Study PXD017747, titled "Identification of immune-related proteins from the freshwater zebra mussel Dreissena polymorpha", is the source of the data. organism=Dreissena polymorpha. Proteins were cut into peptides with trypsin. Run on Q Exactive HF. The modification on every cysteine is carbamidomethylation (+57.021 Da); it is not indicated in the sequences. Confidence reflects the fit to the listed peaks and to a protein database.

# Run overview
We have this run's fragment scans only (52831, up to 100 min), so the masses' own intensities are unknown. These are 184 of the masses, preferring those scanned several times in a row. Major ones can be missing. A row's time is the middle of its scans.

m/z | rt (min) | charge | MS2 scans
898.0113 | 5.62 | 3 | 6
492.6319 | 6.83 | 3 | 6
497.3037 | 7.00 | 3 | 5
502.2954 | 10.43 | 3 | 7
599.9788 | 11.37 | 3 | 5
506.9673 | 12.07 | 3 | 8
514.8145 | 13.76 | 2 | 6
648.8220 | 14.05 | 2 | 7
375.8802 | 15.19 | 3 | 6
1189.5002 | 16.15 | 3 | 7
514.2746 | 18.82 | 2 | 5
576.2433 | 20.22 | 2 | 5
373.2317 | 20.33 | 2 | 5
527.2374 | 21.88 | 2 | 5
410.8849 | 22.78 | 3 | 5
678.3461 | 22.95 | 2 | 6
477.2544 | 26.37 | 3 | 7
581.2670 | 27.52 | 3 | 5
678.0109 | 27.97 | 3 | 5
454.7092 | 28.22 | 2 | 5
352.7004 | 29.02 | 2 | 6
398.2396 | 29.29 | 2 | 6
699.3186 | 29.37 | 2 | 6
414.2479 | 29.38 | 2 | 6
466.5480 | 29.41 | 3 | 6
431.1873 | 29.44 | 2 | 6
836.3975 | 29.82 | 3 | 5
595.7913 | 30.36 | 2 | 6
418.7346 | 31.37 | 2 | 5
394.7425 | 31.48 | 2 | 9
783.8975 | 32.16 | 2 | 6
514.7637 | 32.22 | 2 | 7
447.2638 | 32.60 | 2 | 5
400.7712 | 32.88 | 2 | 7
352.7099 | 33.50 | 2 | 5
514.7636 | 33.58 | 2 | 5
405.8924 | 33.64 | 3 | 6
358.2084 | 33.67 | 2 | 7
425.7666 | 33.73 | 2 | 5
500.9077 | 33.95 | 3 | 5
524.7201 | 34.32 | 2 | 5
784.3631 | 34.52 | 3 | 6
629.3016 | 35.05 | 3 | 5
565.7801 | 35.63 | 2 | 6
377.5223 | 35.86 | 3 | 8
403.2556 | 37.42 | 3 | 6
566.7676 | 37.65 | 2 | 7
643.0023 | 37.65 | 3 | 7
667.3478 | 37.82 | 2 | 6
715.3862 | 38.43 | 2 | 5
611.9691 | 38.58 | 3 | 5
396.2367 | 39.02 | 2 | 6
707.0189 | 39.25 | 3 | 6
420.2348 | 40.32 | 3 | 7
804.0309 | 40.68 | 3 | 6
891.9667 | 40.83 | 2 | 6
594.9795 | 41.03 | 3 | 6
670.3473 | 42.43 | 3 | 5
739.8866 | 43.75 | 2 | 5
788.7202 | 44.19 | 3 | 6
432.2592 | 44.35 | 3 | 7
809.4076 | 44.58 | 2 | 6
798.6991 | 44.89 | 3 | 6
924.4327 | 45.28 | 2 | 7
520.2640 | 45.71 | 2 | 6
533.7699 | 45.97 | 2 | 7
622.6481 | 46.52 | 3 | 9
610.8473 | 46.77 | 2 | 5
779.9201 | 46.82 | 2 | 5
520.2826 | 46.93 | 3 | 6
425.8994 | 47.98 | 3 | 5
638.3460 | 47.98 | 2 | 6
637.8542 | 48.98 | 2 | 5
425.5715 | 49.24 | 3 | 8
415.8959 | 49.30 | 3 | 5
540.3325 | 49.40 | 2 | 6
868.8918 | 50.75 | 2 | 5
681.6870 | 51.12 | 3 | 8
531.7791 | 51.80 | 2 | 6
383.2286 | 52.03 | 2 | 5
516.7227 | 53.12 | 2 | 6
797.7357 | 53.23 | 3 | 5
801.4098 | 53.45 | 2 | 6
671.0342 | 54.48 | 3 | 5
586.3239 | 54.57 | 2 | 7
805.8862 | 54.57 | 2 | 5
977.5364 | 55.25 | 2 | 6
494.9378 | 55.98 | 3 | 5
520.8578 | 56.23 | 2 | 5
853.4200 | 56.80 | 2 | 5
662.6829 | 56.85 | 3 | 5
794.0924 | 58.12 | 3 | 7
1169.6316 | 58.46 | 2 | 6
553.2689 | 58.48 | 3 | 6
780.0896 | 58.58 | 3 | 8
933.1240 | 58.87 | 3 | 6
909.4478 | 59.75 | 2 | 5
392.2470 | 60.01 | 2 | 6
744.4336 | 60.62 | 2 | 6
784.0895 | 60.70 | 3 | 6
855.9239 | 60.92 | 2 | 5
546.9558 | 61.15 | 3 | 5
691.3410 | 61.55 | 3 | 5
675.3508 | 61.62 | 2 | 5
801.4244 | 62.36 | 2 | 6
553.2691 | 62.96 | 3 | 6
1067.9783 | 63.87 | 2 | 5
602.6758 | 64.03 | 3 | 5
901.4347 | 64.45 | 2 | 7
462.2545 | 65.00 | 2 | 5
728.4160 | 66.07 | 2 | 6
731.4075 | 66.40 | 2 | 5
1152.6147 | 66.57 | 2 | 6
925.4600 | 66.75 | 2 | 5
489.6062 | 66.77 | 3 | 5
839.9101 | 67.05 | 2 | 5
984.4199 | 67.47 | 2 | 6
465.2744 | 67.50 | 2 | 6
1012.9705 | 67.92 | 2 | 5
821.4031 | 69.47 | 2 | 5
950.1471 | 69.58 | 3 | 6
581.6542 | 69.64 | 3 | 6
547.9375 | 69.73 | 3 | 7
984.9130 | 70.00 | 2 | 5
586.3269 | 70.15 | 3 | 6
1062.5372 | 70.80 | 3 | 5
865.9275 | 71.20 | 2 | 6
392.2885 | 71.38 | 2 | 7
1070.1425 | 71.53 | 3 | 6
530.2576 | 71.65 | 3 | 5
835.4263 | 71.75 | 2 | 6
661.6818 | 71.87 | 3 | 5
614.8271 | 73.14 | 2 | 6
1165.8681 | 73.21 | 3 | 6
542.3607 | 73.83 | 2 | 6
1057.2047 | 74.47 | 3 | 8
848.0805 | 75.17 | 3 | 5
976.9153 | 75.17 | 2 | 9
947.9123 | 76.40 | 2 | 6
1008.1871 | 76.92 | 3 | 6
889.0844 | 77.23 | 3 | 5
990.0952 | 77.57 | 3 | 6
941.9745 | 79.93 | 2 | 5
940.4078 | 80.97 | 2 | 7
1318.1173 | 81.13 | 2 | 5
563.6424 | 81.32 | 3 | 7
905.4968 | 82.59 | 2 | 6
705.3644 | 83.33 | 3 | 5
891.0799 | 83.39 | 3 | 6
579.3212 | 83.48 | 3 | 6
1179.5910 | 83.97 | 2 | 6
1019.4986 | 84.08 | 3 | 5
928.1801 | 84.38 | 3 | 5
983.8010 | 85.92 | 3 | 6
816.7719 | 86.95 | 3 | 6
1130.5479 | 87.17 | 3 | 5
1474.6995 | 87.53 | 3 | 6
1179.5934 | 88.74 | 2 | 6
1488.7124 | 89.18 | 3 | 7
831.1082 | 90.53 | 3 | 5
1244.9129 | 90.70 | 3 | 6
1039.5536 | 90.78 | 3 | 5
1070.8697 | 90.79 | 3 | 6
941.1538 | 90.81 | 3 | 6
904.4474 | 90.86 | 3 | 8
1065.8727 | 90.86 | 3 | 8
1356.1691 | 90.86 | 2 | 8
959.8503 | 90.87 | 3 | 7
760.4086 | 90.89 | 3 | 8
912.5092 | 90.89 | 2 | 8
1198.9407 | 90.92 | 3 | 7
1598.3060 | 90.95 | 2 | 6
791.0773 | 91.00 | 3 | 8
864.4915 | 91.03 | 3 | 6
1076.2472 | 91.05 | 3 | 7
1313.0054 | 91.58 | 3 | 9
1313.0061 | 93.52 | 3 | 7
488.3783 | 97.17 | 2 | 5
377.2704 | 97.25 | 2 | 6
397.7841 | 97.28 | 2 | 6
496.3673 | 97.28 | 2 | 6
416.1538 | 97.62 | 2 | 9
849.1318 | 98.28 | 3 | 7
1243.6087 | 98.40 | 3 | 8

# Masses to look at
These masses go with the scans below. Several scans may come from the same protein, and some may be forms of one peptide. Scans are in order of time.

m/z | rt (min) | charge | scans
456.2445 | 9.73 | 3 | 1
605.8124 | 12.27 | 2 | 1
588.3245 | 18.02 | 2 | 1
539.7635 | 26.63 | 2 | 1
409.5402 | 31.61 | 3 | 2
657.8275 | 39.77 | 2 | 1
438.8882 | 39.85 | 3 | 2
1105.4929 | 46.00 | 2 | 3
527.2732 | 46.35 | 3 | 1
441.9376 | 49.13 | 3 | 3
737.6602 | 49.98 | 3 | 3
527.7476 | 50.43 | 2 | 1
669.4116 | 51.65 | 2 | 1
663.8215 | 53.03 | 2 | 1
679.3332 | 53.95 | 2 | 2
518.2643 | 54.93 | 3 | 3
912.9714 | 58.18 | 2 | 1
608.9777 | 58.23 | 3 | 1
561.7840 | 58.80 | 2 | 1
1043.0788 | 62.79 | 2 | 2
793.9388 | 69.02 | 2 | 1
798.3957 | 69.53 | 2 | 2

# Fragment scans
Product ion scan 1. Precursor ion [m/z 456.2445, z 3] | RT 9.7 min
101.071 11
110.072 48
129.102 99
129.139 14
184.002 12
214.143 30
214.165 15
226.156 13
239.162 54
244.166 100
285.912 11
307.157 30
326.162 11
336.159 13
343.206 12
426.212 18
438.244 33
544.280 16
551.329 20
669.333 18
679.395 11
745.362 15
Ion assignments: 244.166 y(2) +PK; 438.244 y(4) +GH; 551.329 y(5) +L; 679.395 y(7) +GA; 343.206 b(3) +RVS; 544.280 b(5) +SN; 745.362 b(8) +SGG; 129.102 y(1)-H2O; 226.156 y(2)-H2O; 307.157 b(6)-H2O++; 336.159 b(7)-NH3++; 110.072 imm. H
Assignment: RVSSNSGGALGHPK (prob. 99%)

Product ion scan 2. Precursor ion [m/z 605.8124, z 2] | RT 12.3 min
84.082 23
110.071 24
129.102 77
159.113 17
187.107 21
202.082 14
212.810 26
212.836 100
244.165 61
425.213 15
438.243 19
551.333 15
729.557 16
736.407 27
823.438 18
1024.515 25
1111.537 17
Relative to scan 1, the neutral mass is about 156.10 Da lighter. The peaks in common include scan 1's y(2), y(4) and y(5). Shifted by that mass: scan 1's b(3) to 187.107 (b(2) here).
Ion assignments: 244.165 y(2) +PK; 438.243 y(4) +GH; 551.333 y(5) +L; 736.407 y(8) +GGA; 823.438 y(9) +S; 1024.515 y(11) +SN; 1111.537 y(12) +S; 187.107 b(2) +VS; 129.102 y(1)-H2O; 159.113 a(2); 202.082 internal-SN; 84.082 imm. K-NH3; 110.071 imm. H
Assignment: VSSNSGGALGHPK (prob. 99%)

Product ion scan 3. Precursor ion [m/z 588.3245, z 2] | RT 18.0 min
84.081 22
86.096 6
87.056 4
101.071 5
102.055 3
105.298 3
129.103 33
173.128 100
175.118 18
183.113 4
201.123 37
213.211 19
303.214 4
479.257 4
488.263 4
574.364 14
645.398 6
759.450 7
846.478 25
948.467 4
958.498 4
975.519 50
Ion assignments: 175.118 y(1) +R; 303.214 y(2) +K; 574.364 y(5) +SAL; 645.398 y(6) +A; 759.450 y(7) +N; 846.478 y(8) +S; 975.519 y(9) +E; 488.263 y(9)++; 201.123 b(2) +TV; 958.498 y(9)-NH3; 479.257 y(9)-H2O++; 183.113 b(2)-H2O; 173.128 a(2); 84.081 imm. K-NH3; 86.096 imm. L/I; 87.056 imm. N; 102.055 imm. E
Assignment: TVESNASALKR (prob. 99%)

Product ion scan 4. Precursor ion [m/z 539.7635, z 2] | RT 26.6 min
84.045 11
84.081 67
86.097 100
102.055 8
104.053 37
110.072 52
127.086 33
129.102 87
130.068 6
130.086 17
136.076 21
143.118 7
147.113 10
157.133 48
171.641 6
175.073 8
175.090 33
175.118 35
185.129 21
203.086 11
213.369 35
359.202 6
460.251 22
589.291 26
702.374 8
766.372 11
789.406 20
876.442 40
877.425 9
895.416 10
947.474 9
Ion assignments: 175.118 y(1) +R; 359.202 y(3) +SP; 460.251 y(4) +T; 589.291 y(5) +E; 702.374 y(6) +L; 789.406 y(7) +S; 876.442 y(8) +S; 947.474 y(9) +A; 203.086 b(2) +MA; 175.090 a(2); 84.045 imm. E-H2O; 86.097 imm. L/I; 102.055 imm. E; 104.053 imm. M
Assignment: MASSLETSPR (prob. 99%)

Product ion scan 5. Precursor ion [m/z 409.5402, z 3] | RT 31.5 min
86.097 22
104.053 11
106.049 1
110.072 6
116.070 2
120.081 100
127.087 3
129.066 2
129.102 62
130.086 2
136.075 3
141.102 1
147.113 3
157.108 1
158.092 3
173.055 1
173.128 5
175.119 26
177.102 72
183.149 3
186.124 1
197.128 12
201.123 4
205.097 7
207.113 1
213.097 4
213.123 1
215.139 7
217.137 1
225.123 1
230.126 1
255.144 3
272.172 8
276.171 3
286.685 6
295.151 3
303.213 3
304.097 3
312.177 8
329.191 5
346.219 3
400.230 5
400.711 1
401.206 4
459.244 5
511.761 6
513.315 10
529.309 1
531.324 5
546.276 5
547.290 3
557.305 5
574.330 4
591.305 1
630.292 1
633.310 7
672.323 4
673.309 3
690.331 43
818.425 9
Ion assignments: 175.119 y(1) +R; 312.177 y(2) +H; 459.244 y(3) +F; 230.126 y(3)++; 546.276 y(4) +S; 633.310 y(5) +S; 690.331 y(6) +G; 818.425 y(7) +K; 511.761 y(9)++ +GF; 205.097 b(2) +GF; 157.108 y(1)-H2O; 158.092 y(1)-NH3; 295.151 y(2)-NH3; 672.323 y(6)-H2O; 673.309 y(6)-NH3; 400.711 y(7)-H2O++; 401.206 y(7)-NH3++; 177.102 a(2); 186.124 internal-KG; 276.171 internal-FK; 110.072 imm. H; 120.081 imm. F
Assignment: GFGFKGSSFHR (prob. 99%)

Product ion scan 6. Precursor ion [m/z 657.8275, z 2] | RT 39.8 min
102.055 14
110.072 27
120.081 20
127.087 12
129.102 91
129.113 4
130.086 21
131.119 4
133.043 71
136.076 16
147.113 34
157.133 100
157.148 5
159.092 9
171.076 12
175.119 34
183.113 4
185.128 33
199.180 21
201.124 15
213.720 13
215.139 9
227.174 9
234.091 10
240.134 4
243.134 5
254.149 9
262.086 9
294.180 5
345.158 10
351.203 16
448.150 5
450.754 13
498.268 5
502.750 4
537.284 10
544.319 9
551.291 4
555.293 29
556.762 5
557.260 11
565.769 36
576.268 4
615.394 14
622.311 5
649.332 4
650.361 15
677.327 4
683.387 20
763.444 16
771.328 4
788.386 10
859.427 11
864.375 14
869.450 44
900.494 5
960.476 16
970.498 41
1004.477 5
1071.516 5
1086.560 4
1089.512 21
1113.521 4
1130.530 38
Ion assignments: 147.113 y(1) +K; 294.180 y(2) +F; 351.203 y(3) +G; 498.268 y(4) +F; 555.293 y(5) +G; 683.387 y(6) +K; 869.450 y(8) +GE; 970.498 y(9) +T; 1130.530 y(10) +C; 565.769 y(10)++; 622.311 y(11)++ +L; 185.128 b(2) +AL; 345.158 b(3) +C; 129.102 y(1)-H2O; 130.086 y(1)-NH3; 556.762 y(10)-H2O++; 557.260 y(10)-NH3++; 576.268 b(11)-NH3++; 157.133 a(2); 234.091 internal-CT-CO; 262.086 internal-CT; 448.150 internal-CTGE; 102.055 imm. E; 120.081 imm. F; 133.043 imm. C(cam)
Assignment: ALCTGEKGFGFK (prob. 99%)

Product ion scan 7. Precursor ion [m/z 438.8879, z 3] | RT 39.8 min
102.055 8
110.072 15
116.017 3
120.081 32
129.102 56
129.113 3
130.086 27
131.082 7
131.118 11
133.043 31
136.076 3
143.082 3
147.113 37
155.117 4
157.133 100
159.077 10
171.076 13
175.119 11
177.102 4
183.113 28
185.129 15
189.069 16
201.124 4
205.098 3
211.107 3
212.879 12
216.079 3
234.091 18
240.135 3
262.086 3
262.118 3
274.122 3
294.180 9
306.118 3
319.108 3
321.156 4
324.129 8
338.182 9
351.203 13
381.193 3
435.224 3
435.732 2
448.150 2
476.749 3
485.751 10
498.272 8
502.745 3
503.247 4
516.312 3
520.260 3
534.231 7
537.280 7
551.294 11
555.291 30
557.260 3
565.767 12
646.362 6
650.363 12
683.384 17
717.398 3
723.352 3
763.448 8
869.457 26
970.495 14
Same neutral mass as scan 6, in a different charge state and at about the same time. Shared peaks include that scan's y(2), y(3), y(4), y(5), y(6), y(8), y(9) and y(10)++.
Ion assignments: 147.113 y(1) +K; 294.180 y(2) +F; 351.203 y(3) +G; 498.272 y(4) +F; 555.291 y(5) +G; 683.384 y(6) +K; 869.457 y(8) +GE; 435.224 y(8)++; 970.495 y(9) +T; 485.751 y(9)++; 565.767 y(10)++ +C; 185.129 b(2) +AL; 129.102 y(1)-H2O; 130.086 y(1)-NH3; 476.749 y(9)-H2O++; 557.260 y(10)-NH3++; 157.133 a(2); 131.082 internal-TG-CO; 159.077 internal-TG; 177.102 internal-GF-CO; 205.098 internal-GF; 234.091 internal-CT-CO; 262.086 internal-CT; 262.118 internal-GFG; 274.122 internal-LC; 319.108 internal-CTG; 448.150 internal-CTGE; 102.055 imm. E; 120.081 imm. F; 133.043 imm. C(cam)
Assignment: ALCTGEKGFGFK (prob. 99%)

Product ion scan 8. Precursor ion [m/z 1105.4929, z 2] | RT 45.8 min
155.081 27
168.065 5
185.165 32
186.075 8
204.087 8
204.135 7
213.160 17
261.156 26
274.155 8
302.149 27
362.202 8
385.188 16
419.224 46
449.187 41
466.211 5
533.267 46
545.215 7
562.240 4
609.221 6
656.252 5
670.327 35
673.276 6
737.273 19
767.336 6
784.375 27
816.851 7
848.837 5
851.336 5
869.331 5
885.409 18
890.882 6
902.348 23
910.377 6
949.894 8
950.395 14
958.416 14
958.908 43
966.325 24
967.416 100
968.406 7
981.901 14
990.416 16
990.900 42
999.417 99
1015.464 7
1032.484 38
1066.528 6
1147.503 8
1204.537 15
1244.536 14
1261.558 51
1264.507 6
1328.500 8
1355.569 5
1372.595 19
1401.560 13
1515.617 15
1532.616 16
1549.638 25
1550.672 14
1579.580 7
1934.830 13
Ion assignments: 204.135 y(2) +GK; 261.156 y(3) +G; 362.202 y(4) +T; 419.224 y(5) +G; 533.267 y(6) +N; 670.327 y(7) +H; 784.375 y(8) +N; 885.409 y(9) +T; 1032.484 y(10) +F; 1147.503 y(11) +D; 1204.537 y(12) +G; 1261.558 y(13) +G; 1549.638 y(15) +CQ; 848.837 y(16)++ +M[Oxidation]; 999.417 y(19)++ +PGF; 213.160 b(2) +VI; 767.336 y(8)-NH3; 1015.464 y(10)-NH3; 1244.536 y(13)-NH3; 1372.595 y(14)-NH3; 1532.616 y(15)-NH3; 967.416 y(19)-CH4SO++; 990.416 y(19)-H2O++; 990.900 y(19)-NH3++; 185.165 a(2); 155.081 internal-PG; 302.149 internal-PGF; 449.187 internal-PGFM[Oxidation]; 737.273 internal-PGFM[Oxidation]CQ
Assignment: VIPGFM[Oxidation]CQGGDFTNHNGTGGK (prob. 99%)

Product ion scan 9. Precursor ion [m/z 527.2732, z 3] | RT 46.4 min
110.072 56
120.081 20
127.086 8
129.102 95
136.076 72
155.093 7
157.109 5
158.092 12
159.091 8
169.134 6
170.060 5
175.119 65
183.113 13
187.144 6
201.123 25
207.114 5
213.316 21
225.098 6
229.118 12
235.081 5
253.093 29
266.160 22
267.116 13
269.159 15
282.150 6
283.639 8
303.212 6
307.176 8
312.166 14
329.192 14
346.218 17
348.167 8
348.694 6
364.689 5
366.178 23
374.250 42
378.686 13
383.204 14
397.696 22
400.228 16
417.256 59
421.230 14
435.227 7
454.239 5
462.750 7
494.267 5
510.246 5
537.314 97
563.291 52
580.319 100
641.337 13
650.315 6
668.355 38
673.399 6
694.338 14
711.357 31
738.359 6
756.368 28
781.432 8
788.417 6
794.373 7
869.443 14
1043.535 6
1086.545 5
Ion assignments: 175.119 y(1) +R; 756.368 y(5); 378.686 y(5)++; 869.443 y(6) +I; 435.227 y(6)++; 417.256 b(3) +FIR; 711.357 b(5) +M[Oxidation]F; 157.109 y(1)-H2O; 158.092 y(1)-NH3; 400.228 b(3)-NH3; 694.338 b(5)-NH3; 120.081 imm. F
Assignment: FIRM[Oxidation]FIRM[Oxidation]FMR (prob. 15%) / FIRM[Oxidation]FIRMFM[Oxidation]R (prob. 10%) / other (prob. 75%)
Localization is not certain.

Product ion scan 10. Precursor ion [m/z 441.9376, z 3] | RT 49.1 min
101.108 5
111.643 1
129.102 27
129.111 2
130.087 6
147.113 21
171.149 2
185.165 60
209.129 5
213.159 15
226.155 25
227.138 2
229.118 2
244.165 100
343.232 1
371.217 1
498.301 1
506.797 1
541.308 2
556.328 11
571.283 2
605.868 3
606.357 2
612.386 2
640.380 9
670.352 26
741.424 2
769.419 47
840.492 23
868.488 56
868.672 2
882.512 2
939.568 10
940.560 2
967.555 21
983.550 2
Ion assignments: 147.113 y(1) +K; 244.165 y(2) +P; 343.232 y(3) +V; 506.797 y(9)++; 556.328 y(10)++ +V; 605.868 y(11)++ +V; 213.159 b(2) +IV; 882.512 b(8); 129.102 y(1)-H2O; 130.087 y(1)-NH3; 226.155 y(2)-H2O; 227.138 y(2)-NH3; 185.165 a(2); 229.118 internal-VE; 498.301 internal-VELR; 101.108 imm. K
Assignment: IVVELRGDVVPK (prob. 99%)

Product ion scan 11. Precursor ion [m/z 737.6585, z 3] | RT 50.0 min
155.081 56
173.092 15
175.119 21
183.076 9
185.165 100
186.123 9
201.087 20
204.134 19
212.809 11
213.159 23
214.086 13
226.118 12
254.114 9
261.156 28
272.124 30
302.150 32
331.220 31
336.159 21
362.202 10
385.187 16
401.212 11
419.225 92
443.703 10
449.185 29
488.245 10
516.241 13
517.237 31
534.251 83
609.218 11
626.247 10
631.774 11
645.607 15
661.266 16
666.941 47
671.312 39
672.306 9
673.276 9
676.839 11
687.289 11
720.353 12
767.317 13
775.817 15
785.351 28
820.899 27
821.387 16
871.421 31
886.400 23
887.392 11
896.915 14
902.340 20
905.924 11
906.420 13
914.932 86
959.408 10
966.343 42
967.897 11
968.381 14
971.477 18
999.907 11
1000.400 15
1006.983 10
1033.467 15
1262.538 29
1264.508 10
Relative to scan 8, the neutral mass is about 0.98 Da heavier. The peaks in common include scan 8's b(2), y(2), y(3), y(4) and y(5). Shifted by that mass: scan 8's y(6) to 534.251, y(7) to 671.312, y(8) to 785.351, y(9) to 886.400, y(10) to 1033.467.
Ion assignments: 204.134 y(2) +GK; 261.156 y(3) +G; 362.202 y(4) +T; 419.225 y(5) +G; 534.251 y(6) +N[Deamidated]; 671.312 y(7) +H; 336.159 y(7)++; 785.351 y(8) +N; 886.400 y(9) +T; 443.703 y(9)++; 1033.467 y(10) +F; 517.237 y(10)++; 1262.538 y(13) +GGD; 631.774 y(13)++; 775.817 y(15)++ +CQ; 999.907 y(19)++; 666.941 y(19)+++; 213.159 b(2) +VI; 186.123 y(2)-H2O; 173.092 y(4)-NH3++; 401.212 y(5)-H2O; 516.241 y(6)-H2O; 687.289 y(14)-NH3++; 185.165 a(2); 155.081 internal-PG; 302.150 internal-PGF; 449.185 internal-PGFM[Oxidation]; 609.218 internal-PGFM[Oxidation]C; 1000.400 y(19)++ 13C
Assignment: VIPGFM[Oxidation]CQGGDFTNHN[Deamidated]GTGGK (prob. 80%) / VIP[Oxidation]GFMCQGGDFTNHN[Deamidated]GTGGK (prob. 20%)
Localization is not certain.

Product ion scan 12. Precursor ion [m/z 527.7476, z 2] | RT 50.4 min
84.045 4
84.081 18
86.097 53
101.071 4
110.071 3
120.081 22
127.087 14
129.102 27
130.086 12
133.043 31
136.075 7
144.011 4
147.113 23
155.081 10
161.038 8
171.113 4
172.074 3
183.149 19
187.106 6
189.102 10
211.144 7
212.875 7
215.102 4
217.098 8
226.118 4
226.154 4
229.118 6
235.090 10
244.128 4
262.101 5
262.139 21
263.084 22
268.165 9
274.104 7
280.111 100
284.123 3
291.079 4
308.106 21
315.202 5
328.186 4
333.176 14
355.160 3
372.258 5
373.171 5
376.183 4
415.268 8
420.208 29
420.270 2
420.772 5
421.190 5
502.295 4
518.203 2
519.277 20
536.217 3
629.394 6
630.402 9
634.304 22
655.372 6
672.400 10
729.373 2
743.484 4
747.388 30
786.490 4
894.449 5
Ion assignments: 147.113 y(1) +K; 262.139 y(2) +D; 333.176 y(3) +A; 420.208 y(4) +S; 519.277 y(5) +V; 634.304 y(6) +D; 747.388 y(7) +L; 894.449 y(8) +F; 308.106 b(2) +CF; 421.190 b(3) +L; 536.217 b(4) +D; 129.102 y(1)-H2O; 130.086 y(1)-NH3; 244.128 y(2)-H2O; 729.373 y(7)-H2O; 518.203 b(4)-H2O; 133.043 a(1); 280.111 a(2); 187.106 internal-VS; 215.102 internal-DV; 229.118 internal-LD; 274.104 internal-SAD; 328.186 internal-LDV; 373.171 internal-DVSA; 376.183 internal-FLD; 84.081 imm. K-NH3; 86.097 imm. L/I; 120.081 imm. F
Assignment: CFLDVSADK (prob. 99%)

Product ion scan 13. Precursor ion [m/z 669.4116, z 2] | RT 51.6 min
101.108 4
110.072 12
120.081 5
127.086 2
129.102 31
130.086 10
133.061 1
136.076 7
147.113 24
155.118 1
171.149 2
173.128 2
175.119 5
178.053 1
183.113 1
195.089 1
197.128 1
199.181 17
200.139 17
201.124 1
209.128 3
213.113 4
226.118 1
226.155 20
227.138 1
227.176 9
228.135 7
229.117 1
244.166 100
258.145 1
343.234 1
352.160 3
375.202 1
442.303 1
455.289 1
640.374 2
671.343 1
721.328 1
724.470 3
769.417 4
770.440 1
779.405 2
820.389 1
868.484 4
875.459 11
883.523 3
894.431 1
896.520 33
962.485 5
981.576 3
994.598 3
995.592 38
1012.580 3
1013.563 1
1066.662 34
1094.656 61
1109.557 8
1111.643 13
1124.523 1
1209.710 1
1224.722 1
Ion assignments: nothing assigned
Assignment: unidentified

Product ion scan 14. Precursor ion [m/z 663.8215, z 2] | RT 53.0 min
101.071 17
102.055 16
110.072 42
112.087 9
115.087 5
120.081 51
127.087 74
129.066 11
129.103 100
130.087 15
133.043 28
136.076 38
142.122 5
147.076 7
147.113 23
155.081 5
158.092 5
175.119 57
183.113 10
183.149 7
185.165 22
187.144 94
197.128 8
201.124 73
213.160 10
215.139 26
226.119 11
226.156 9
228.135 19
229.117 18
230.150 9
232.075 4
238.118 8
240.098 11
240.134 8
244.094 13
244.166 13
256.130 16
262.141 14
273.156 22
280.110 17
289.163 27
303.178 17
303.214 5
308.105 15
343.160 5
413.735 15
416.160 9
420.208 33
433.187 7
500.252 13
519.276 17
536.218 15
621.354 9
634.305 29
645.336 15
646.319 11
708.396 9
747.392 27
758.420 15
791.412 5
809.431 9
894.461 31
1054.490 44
Relative to scan 12, the neutral mass is about 272.15 Da heavier. The peaks in common include that scan's y(1), y(2), y(4), y(5), y(6), y(7) and y(8).
Ion assignments: 147.113 y(1) +K; 262.141 y(2) +D; 420.208 y(4) +SA; 519.276 y(5) +V; 634.305 y(6) +D; 747.392 y(7) +L; 894.461 y(8) +F; 1054.490 y(9) +C; 273.156 b(2) +TK[Carbamyl]; 433.187 b(3) +C; 129.103 y(1)-H2O; 130.087 y(1)-NH3; 256.130 b(2)-NH3; 416.160 b(3)-NH3; 536.218 internal-CFLD; 120.081 imm. F; 133.043 imm. C(cam)
Assignment: TK[Carbamyl]CFLDVSADK (prob. 85%) / other (prob. 15%)

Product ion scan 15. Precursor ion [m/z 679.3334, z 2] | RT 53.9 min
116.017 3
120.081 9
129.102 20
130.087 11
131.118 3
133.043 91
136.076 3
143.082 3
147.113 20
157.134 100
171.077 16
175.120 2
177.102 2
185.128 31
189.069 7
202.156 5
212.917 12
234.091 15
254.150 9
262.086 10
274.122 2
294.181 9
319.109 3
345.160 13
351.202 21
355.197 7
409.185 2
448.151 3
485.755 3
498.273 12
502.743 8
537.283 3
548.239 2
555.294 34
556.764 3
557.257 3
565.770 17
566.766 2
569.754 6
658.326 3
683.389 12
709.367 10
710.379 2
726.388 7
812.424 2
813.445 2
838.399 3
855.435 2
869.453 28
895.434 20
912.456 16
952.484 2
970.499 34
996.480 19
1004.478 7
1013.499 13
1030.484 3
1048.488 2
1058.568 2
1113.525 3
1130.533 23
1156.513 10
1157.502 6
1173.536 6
Relative to scan 7, this peptide measures about 43.01 Da heavier. Recurring here: scan 7's b(2), y(1), y(2), y(3), y(4) and y(5). Moved by the same mass: scan 7's y(6) to 726.388, y(8) to 912.456, y(9) to 1013.499.
Ion assignments: 147.113 y(1) +K; 294.181 y(2) +F; 351.202 y(3) +G; 498.273 y(4) +F; 555.294 y(5) +G; 726.388 y(6) +K[Carbamyl]; 855.435 y(7) +E; 912.456 y(8) +G; 1013.499 y(9) +T; 1173.536 y(10) +C; 185.128 b(2) +AL; 345.160 b(3) +C; 129.102 y(1)-H2O; 130.087 y(1)-NH3; 709.367 y(6)-NH3; 838.399 y(7)-NH3; 895.434 y(8)-NH3; 996.480 y(9)-NH3; 1156.513 y(10)-NH3; 157.134 a(2); 234.091 internal-CT-CO; 262.086 internal-CT; 274.122 internal-LC; 319.109 internal-CTG; 409.185 internal-GFGF; 448.151 internal-CTGE; 120.081 imm. F; 133.043 imm. C(cam)
Assignment: ALCTGEK[Carbamyl]GFGFK (prob. 90%)

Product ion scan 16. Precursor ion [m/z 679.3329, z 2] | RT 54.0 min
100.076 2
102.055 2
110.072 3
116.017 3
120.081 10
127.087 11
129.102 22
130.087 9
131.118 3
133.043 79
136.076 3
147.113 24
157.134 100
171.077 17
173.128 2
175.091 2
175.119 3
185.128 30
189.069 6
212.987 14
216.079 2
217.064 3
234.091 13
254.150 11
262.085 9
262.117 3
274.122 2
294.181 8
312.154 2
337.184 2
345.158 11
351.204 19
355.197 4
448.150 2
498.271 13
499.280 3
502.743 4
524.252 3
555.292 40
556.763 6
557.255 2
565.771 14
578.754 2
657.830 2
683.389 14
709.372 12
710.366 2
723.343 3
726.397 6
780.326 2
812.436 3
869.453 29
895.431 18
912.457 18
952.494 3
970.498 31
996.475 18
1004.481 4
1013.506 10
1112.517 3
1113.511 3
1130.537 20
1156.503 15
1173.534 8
Same precursor as scan 15 and at about the same time. Shared peaks include that scan's y(2), y(3), y(4), y(5), y(6), y(8), y(9) and y(10).
Ion assignments: 147.113 y(1) +K; 294.181 y(2) +F; 351.204 y(3) +G; 498.271 y(4) +F; 555.292 y(5) +G; 726.397 y(6) +K[Carbamyl]; 912.457 y(8) +GE; 1013.506 y(9) +T; 1173.534 y(10) +C; 185.128 b(2) +AL; 345.158 b(3) +C; 129.102 y(1)-H2O; 130.087 y(1)-NH3; 709.372 y(6)-NH3; 895.431 y(8)-NH3; 996.475 y(9)-NH3; 1156.503 y(10)-NH3; 578.754 y(10)-NH3++; 157.134 a(2); 234.091 internal-CT-CO; 262.085 internal-CT; 262.117 internal-GFG; 274.122 internal-LC; 448.150 internal-CTGE; 102.055 imm. E; 120.081 imm. F; 133.043 imm. C(cam)
Assignment: ALCTGEK[Carbamyl]GFGFK (prob. 85%) / other (prob. 15%)

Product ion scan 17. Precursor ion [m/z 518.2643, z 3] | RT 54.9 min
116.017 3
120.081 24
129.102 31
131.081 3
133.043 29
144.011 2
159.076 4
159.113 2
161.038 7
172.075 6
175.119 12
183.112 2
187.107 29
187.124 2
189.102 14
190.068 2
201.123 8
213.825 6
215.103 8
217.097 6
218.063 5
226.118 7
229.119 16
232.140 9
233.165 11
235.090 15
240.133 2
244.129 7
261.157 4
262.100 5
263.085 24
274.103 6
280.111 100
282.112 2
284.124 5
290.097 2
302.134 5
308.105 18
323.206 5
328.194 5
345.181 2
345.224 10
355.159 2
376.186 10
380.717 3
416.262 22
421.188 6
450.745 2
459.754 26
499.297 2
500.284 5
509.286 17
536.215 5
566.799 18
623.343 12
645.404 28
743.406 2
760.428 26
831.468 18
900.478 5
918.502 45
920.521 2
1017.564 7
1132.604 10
Compared with scan 12, the neutral mass is about 498.29 Da heavier. Recurring here: scan 12's b(2), b(3) and b(4). Shifted by that mass: that scan's y(1) to 645.404 (y(6) here), y(2) to 760.428 (y(7) here), y(3) to 831.468 (y(8) here), y(4) to 918.502 (y(9) here), y(5) to 1017.564 (y(10) here).
Ion assignments: 175.119 y(1) +R; 232.140 y(2) +G; 345.224 y(3) +L; 416.262 y(4) +A; 645.404 y(6) +KT; 323.206 y(6)++; 760.428 y(7) +D; 380.717 y(7)++; 831.468 y(8) +A; 918.502 y(9) +S; 459.754 y(9)++; 1017.564 y(10) +V; 509.286 y(10)++; 1132.604 y(11) +D; 566.799 y(11)++; 623.343 y(12)++ +L; 308.105 b(2) +CF; 421.188 b(3) +L; 536.215 b(4) +D; 328.194 y(3)-NH3; 499.297 y(5)-H2O; 500.284 y(5)-NH3; 743.406 y(7)-NH3; 900.478 y(9)-H2O; 450.745 y(9)-H2O++; 290.097 b(2)-H2O; 133.043 a(1); 280.111 a(2); 131.081 internal-SA-CO; 159.076 internal-SA; 159.113 internal-VS-CO; 187.107 internal-VS; 201.123 internal-LD-CO; 215.103 internal-DV; 229.119 internal-LD; 233.165 internal-FL-CO; 244.129 internal-DK; 261.157 internal-FL; 274.103 internal-SAD; 284.124 internal-DVS-H2O; 302.134 internal-DVS; 376.186 internal-FLD; 120.081 imm. F
Assignment: CFLDVSADKTALGR (prob. 99%)

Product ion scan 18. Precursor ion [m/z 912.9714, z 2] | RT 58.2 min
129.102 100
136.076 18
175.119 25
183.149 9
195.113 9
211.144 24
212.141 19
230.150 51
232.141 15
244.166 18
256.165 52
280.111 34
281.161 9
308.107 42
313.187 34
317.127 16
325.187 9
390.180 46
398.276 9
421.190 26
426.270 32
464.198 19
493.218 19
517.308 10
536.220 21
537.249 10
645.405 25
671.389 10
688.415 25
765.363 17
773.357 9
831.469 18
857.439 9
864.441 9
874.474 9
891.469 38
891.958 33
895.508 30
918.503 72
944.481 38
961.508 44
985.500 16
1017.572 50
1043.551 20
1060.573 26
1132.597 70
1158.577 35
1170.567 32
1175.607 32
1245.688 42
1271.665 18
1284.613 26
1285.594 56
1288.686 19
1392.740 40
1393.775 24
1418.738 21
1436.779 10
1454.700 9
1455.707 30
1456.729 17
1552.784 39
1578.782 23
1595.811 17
Compared with scan 17, this peptide measures about 272.16 Da heavier. Shared peaks include that scan's y(1) and y(2). Moved by the same mass: that scan's y(4) to 688.415 (y(6) here).
Ion assignments: 175.119 y(1) +R; 232.141 y(2) +G; 517.308 y(5) +TAL; 688.415 y(6) +K[Carbamyl]; 874.474 y(8) +AD; 961.508 y(9) +S; 1060.573 y(10) +V; 1175.607 y(11) +D; 1288.686 y(12) +L; 230.150 b(2) +TK; 390.180 b(3) +C; 537.249 b(4) +F; 765.363 b(6) +LD; 671.389 y(6)-NH3; 857.439 y(8)-NH3; 944.481 y(9)-NH3; 1043.551 y(10)-NH3; 1158.577 y(11)-NH3; 1271.665 y(12)-NH3; 1418.738 y(13)-NH3; 212.141 b(2)-H2O; 421.190 internal-CFL; 536.220 internal-CFLD
Assignment: TKCFLDVSADK[Carbamyl]TALGR (prob. 75%) / other (prob. 25%)

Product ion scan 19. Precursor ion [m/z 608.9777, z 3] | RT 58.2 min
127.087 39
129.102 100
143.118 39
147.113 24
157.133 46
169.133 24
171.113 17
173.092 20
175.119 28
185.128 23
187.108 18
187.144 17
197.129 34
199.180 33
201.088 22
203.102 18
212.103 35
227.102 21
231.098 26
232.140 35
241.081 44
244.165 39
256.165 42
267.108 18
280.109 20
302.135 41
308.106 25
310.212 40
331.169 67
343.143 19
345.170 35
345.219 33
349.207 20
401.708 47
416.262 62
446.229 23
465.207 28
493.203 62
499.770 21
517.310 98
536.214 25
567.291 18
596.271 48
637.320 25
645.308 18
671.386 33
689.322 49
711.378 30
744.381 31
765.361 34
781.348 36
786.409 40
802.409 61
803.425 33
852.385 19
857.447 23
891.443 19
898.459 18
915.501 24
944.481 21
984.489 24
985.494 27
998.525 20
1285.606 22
Ion assignments: 175.119 y(1) +R; 232.140 y(2) +G; 416.262 y(4) +AL; 517.310 y(5) +T; 765.361 b(6); 671.386 y(6)-NH3; 786.409 y(7)-NH3; 857.447 y(8)-NH3; 944.481 y(9)-NH3; 302.135 internal-DVS; 536.214 internal-CFLD
Assignment: TKCFLDVSADK[Carbamyl]TALGR (prob. 40%) / other (prob. 60%)

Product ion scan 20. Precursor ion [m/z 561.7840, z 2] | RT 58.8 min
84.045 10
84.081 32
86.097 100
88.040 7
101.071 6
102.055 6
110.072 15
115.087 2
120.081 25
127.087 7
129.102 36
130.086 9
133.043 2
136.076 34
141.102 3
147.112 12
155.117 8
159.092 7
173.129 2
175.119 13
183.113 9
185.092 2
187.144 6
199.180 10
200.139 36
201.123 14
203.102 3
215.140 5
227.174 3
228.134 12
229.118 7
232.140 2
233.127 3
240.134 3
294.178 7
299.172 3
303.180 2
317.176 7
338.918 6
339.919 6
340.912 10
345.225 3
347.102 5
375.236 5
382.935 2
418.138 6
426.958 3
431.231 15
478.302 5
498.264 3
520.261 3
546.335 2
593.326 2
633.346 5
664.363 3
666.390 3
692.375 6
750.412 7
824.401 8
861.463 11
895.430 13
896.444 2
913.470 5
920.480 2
Ion assignments: 147.112 y(1) +K; 294.178 y(2) +F; 478.302 y(4) +AL; 593.326 y(5) +D; 664.363 y(6) +A; 824.401 y(7) +C; 895.430 y(8) +A; 228.134 b(2) +NL; 299.172 b(3) +A; 129.102 y(1)-H2O; 130.086 y(1)-NH3; 200.139 a(2); 347.102 internal-CAD; 418.138 internal-ACAD; 84.081 imm. K-NH3; 86.097 imm. L/I; 88.040 imm. D; 120.081 imm. F; 133.043 imm. C(cam)
Assignment: NLACADALFK (prob. 99%)

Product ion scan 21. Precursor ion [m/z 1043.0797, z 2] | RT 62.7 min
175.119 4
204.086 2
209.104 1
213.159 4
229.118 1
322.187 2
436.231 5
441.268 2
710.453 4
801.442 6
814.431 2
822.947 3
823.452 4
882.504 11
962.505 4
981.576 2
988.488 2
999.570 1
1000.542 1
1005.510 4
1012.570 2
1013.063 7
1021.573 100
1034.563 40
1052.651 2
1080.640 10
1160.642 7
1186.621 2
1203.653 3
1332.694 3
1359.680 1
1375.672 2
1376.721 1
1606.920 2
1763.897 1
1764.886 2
Against scan 10, this peptide measures about 761.35 Da heavier. The peaks in common include that scan's b(2) and b(8). Moved by the same mass: that scan's y(2) to 1005.510 (y(8) here).
Ion assignments: 175.119 y(1) +R; 322.187 y(2) +F; 436.231 y(3) +N; 1005.510 y(8); 1203.653 y(10) +VV; 1375.672 y(12) +GD; 822.947 y(14)++ +LR; 213.159 b(2) +IV; 441.268 b(4) +VE; 710.453 b(6) +LR; 882.504 b(8) +GD; 981.576 b(9) +V; 1080.640 b(10) +V; 988.488 y(8)-NH3; 1186.621 y(10)-NH3; 814.431 y(14)-NH3++; 1052.651 a(10); 1034.563 parent-NH3++; 229.118 internal-VE; 823.452 y(14)++ 13C
Assignment: IVVELRGDVVPK[Carbamyl]TAENFR (prob. 85%) / other (prob. 15%)

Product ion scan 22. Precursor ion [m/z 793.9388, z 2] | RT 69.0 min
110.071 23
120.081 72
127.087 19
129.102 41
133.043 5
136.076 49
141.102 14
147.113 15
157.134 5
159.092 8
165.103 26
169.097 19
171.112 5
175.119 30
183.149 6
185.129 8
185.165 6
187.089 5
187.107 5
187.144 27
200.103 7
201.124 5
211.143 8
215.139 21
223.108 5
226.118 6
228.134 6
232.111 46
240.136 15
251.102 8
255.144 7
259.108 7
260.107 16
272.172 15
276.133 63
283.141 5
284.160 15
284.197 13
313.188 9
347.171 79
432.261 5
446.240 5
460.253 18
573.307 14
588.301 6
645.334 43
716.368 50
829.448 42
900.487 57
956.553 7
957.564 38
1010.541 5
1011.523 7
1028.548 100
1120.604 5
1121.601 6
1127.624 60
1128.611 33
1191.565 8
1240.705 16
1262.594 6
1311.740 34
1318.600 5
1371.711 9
Ion assignments: 175.119 y(1) +R; 272.172 y(2) +P; 588.301 y(6); 645.334 y(7) +G; 716.368 y(8) +A; 829.448 y(9) +L; 900.487 y(10) +A; 1028.548 y(11) +Q; 1240.705 y(13) +LV; 1311.740 y(14) +A; 276.133 b(2) +FQ; 347.171 b(3) +A; 460.253 b(4) +L; 1127.624 b(12); 255.144 y(2)-NH3; 1010.541 y(11)-H2O; 1011.523 y(11)-NH3; 259.108 b(2)-NH3; 432.261 a(4); 157.134 internal-AL-CO; 185.129 internal-AL; 200.103 internal-QA; 228.134 internal-VQ; 284.197 internal-ALV; 313.188 internal-QAL; 120.081 imm. F
Assignment: FQALVQALAGGATSPR (prob. 99%)

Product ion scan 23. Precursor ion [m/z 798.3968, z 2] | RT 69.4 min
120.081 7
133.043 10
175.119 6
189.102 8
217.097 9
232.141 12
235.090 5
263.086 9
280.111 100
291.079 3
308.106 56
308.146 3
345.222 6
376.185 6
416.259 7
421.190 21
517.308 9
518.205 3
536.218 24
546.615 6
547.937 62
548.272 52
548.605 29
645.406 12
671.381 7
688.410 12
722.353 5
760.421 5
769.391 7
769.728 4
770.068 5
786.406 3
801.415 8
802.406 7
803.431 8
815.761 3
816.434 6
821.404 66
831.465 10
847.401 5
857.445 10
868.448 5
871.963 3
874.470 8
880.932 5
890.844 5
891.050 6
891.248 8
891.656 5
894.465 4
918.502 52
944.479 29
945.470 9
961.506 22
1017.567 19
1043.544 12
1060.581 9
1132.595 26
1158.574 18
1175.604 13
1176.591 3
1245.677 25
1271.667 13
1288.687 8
Compared with scan 17, the neutral mass is about 43.01 Da heavier. Shared peaks include that scan's b(2), b(3), b(4), y(1), y(2), y(3) and y(4). Shifted by that mass: that scan's y(6) to 688.410, y(7) to 803.431, y(8) to 874.470, y(9) to 961.506, y(10) to 1060.581.
Ion assignments: 175.119 y(1) +R; 232.141 y(2) +G; 345.222 y(3) +L; 416.259 y(4) +A; 517.308 y(5) +T; 688.410 y(6) +K[Carbamyl]; 803.431 y(7) +D; 874.470 y(8) +A; 961.506 y(9) +S; 1060.581 y(10) +V; 1175.604 y(11) +D; 1288.687 y(12) +L; 308.106 b(2) +CF; 421.190 b(3) +L; 536.218 b(4) +D; 671.381 y(6)-NH3; 786.406 y(7)-NH3; 857.445 y(8)-NH3; 944.479 y(9)-NH3; 1043.544 y(10)-NH3; 1158.574 y(11)-NH3; 1271.667 y(12)-NH3; 518.205 b(4)-H2O; 133.043 a(1); 280.111 a(2); 376.185 internal-FLD; 120.081 imm. F
Assignment: CFLDVSADK[Carbamyl]TALGR (prob. 90%)

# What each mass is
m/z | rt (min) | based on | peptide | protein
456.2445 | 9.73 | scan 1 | RVSSNSGGALGHPK | Zinc finger CHCC-type domain-containing protein (A0A9D4M7U7)
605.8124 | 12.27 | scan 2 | VSSNSGGALGHPK | Zinc finger CHCC-type domain-containing protein (A0A9D4M7U7)
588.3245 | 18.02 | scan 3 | TVESNASALKR | DRBM domain-containing protein (A0A9D4J1Q6)
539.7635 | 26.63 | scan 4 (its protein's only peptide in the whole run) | MASSLETSPR | Uncharacterized protein (A0A9D4KP16) (rests on one peptide)
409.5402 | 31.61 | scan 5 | GFGFKGSSFHR | Peptidyl-prolyl cis-trans isomerase (A0A9D4RLG6)
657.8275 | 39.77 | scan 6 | ALCTGEKGFGFK | Peptidyl-prolyl cis-trans isomerase (A0A9D4RLG6)
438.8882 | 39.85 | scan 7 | ALCTGEKGFGFK | Peptidyl-prolyl cis-trans isomerase (A0A9D4RLG6)
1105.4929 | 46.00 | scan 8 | VIPGFM[Oxidation]CQGGDFTNHNGTGGK | Peptidyl-prolyl cis-trans isomerase (A0A9D4RLG6)
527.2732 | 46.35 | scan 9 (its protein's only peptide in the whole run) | FIRM[Oxidation]FIRM[Oxidation]FMR (only a guess) | Uncharacterized protein (A0A9D4LNX6), if the peptide is right (rests on one peptide)
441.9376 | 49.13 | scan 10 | IVVELRGDVVPK | Peptidyl-prolyl cis-trans isomerase (A0A9D4RLG6)
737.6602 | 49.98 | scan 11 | VIPGFM[Oxidation]CQGGDFTNHN[Deamidated]GTGGK (site uncertain) | Peptidyl-prolyl cis-trans isomerase (A0A9D4RLG6)
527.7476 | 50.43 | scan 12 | CFLDVSADK | Peptidyl-prolyl cis-trans isomerase (A0A9D4RLG6)
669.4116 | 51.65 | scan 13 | unknown | -
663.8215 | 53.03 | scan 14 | TK[Carbamyl]CFLDVSADK | Peptidyl-prolyl cis-trans isomerase (A0A9D4RLG6)
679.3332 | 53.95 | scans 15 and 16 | ALCTGEK[Carbamyl]GFGFK | Peptidyl-prolyl cis-trans isomerase (A0A9D4RLG6)
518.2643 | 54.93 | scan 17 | CFLDVSADKTALGR | Peptidyl-prolyl cis-trans isomerase (A0A9D4RLG6)
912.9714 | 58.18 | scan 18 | TKCFLDVSADK[Carbamyl]TALGR (uncertain) | Peptidyl-prolyl cis-trans isomerase (A0A9D4RLG6), if the peptide is right
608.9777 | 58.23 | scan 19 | TKCFLDVSADK[Carbamyl]TALGR (only a guess) | Peptidyl-prolyl cis-trans isomerase (A0A9D4RLG6), if the peptide is right
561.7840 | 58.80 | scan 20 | NLACADALFK | DRBM domain-containing protein (A0A9D4J1Q6)
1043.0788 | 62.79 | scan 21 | IVVELRGDVVPK[Carbamyl]TAENFR | Peptidyl-prolyl cis-trans isomerase (A0A9D4RLG6)
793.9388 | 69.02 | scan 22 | FQALVQALAGGATSPR | DRBM domain-containing protein (A0A9D4J1Q6)
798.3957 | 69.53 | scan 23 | CFLDVSADK[Carbamyl]TALGR | Peptidyl-prolyl cis-trans isomerase (A0A9D4RLG6)

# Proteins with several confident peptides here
- Scans 1 and 2: 2 peptides of Zinc finger CHCC-type domain-containing protein (DPMN_035591, A0A9D4M7U7). These scans cover residues 84-97 of its 146 residues.
- Scans 3, 20 and 22: 3 peptides of DRBM domain-containing protein (DPMN_146025, A0A9D4J1Q6). These scans cover residues 500-515, 620-630 and 712-721 of its 898 residues.
- Scans 5, 6, 7, 8, 10, 11, 12, 14, 15, 16, 17, 21 and 23: 8 peptides of Peptidyl-prolyl cis-trans isomerase (DPMN_034982, A0A9D4RLG6). These scans cover residues 4-76 of its 164 residues. Scans 18 and 19 may belong here too.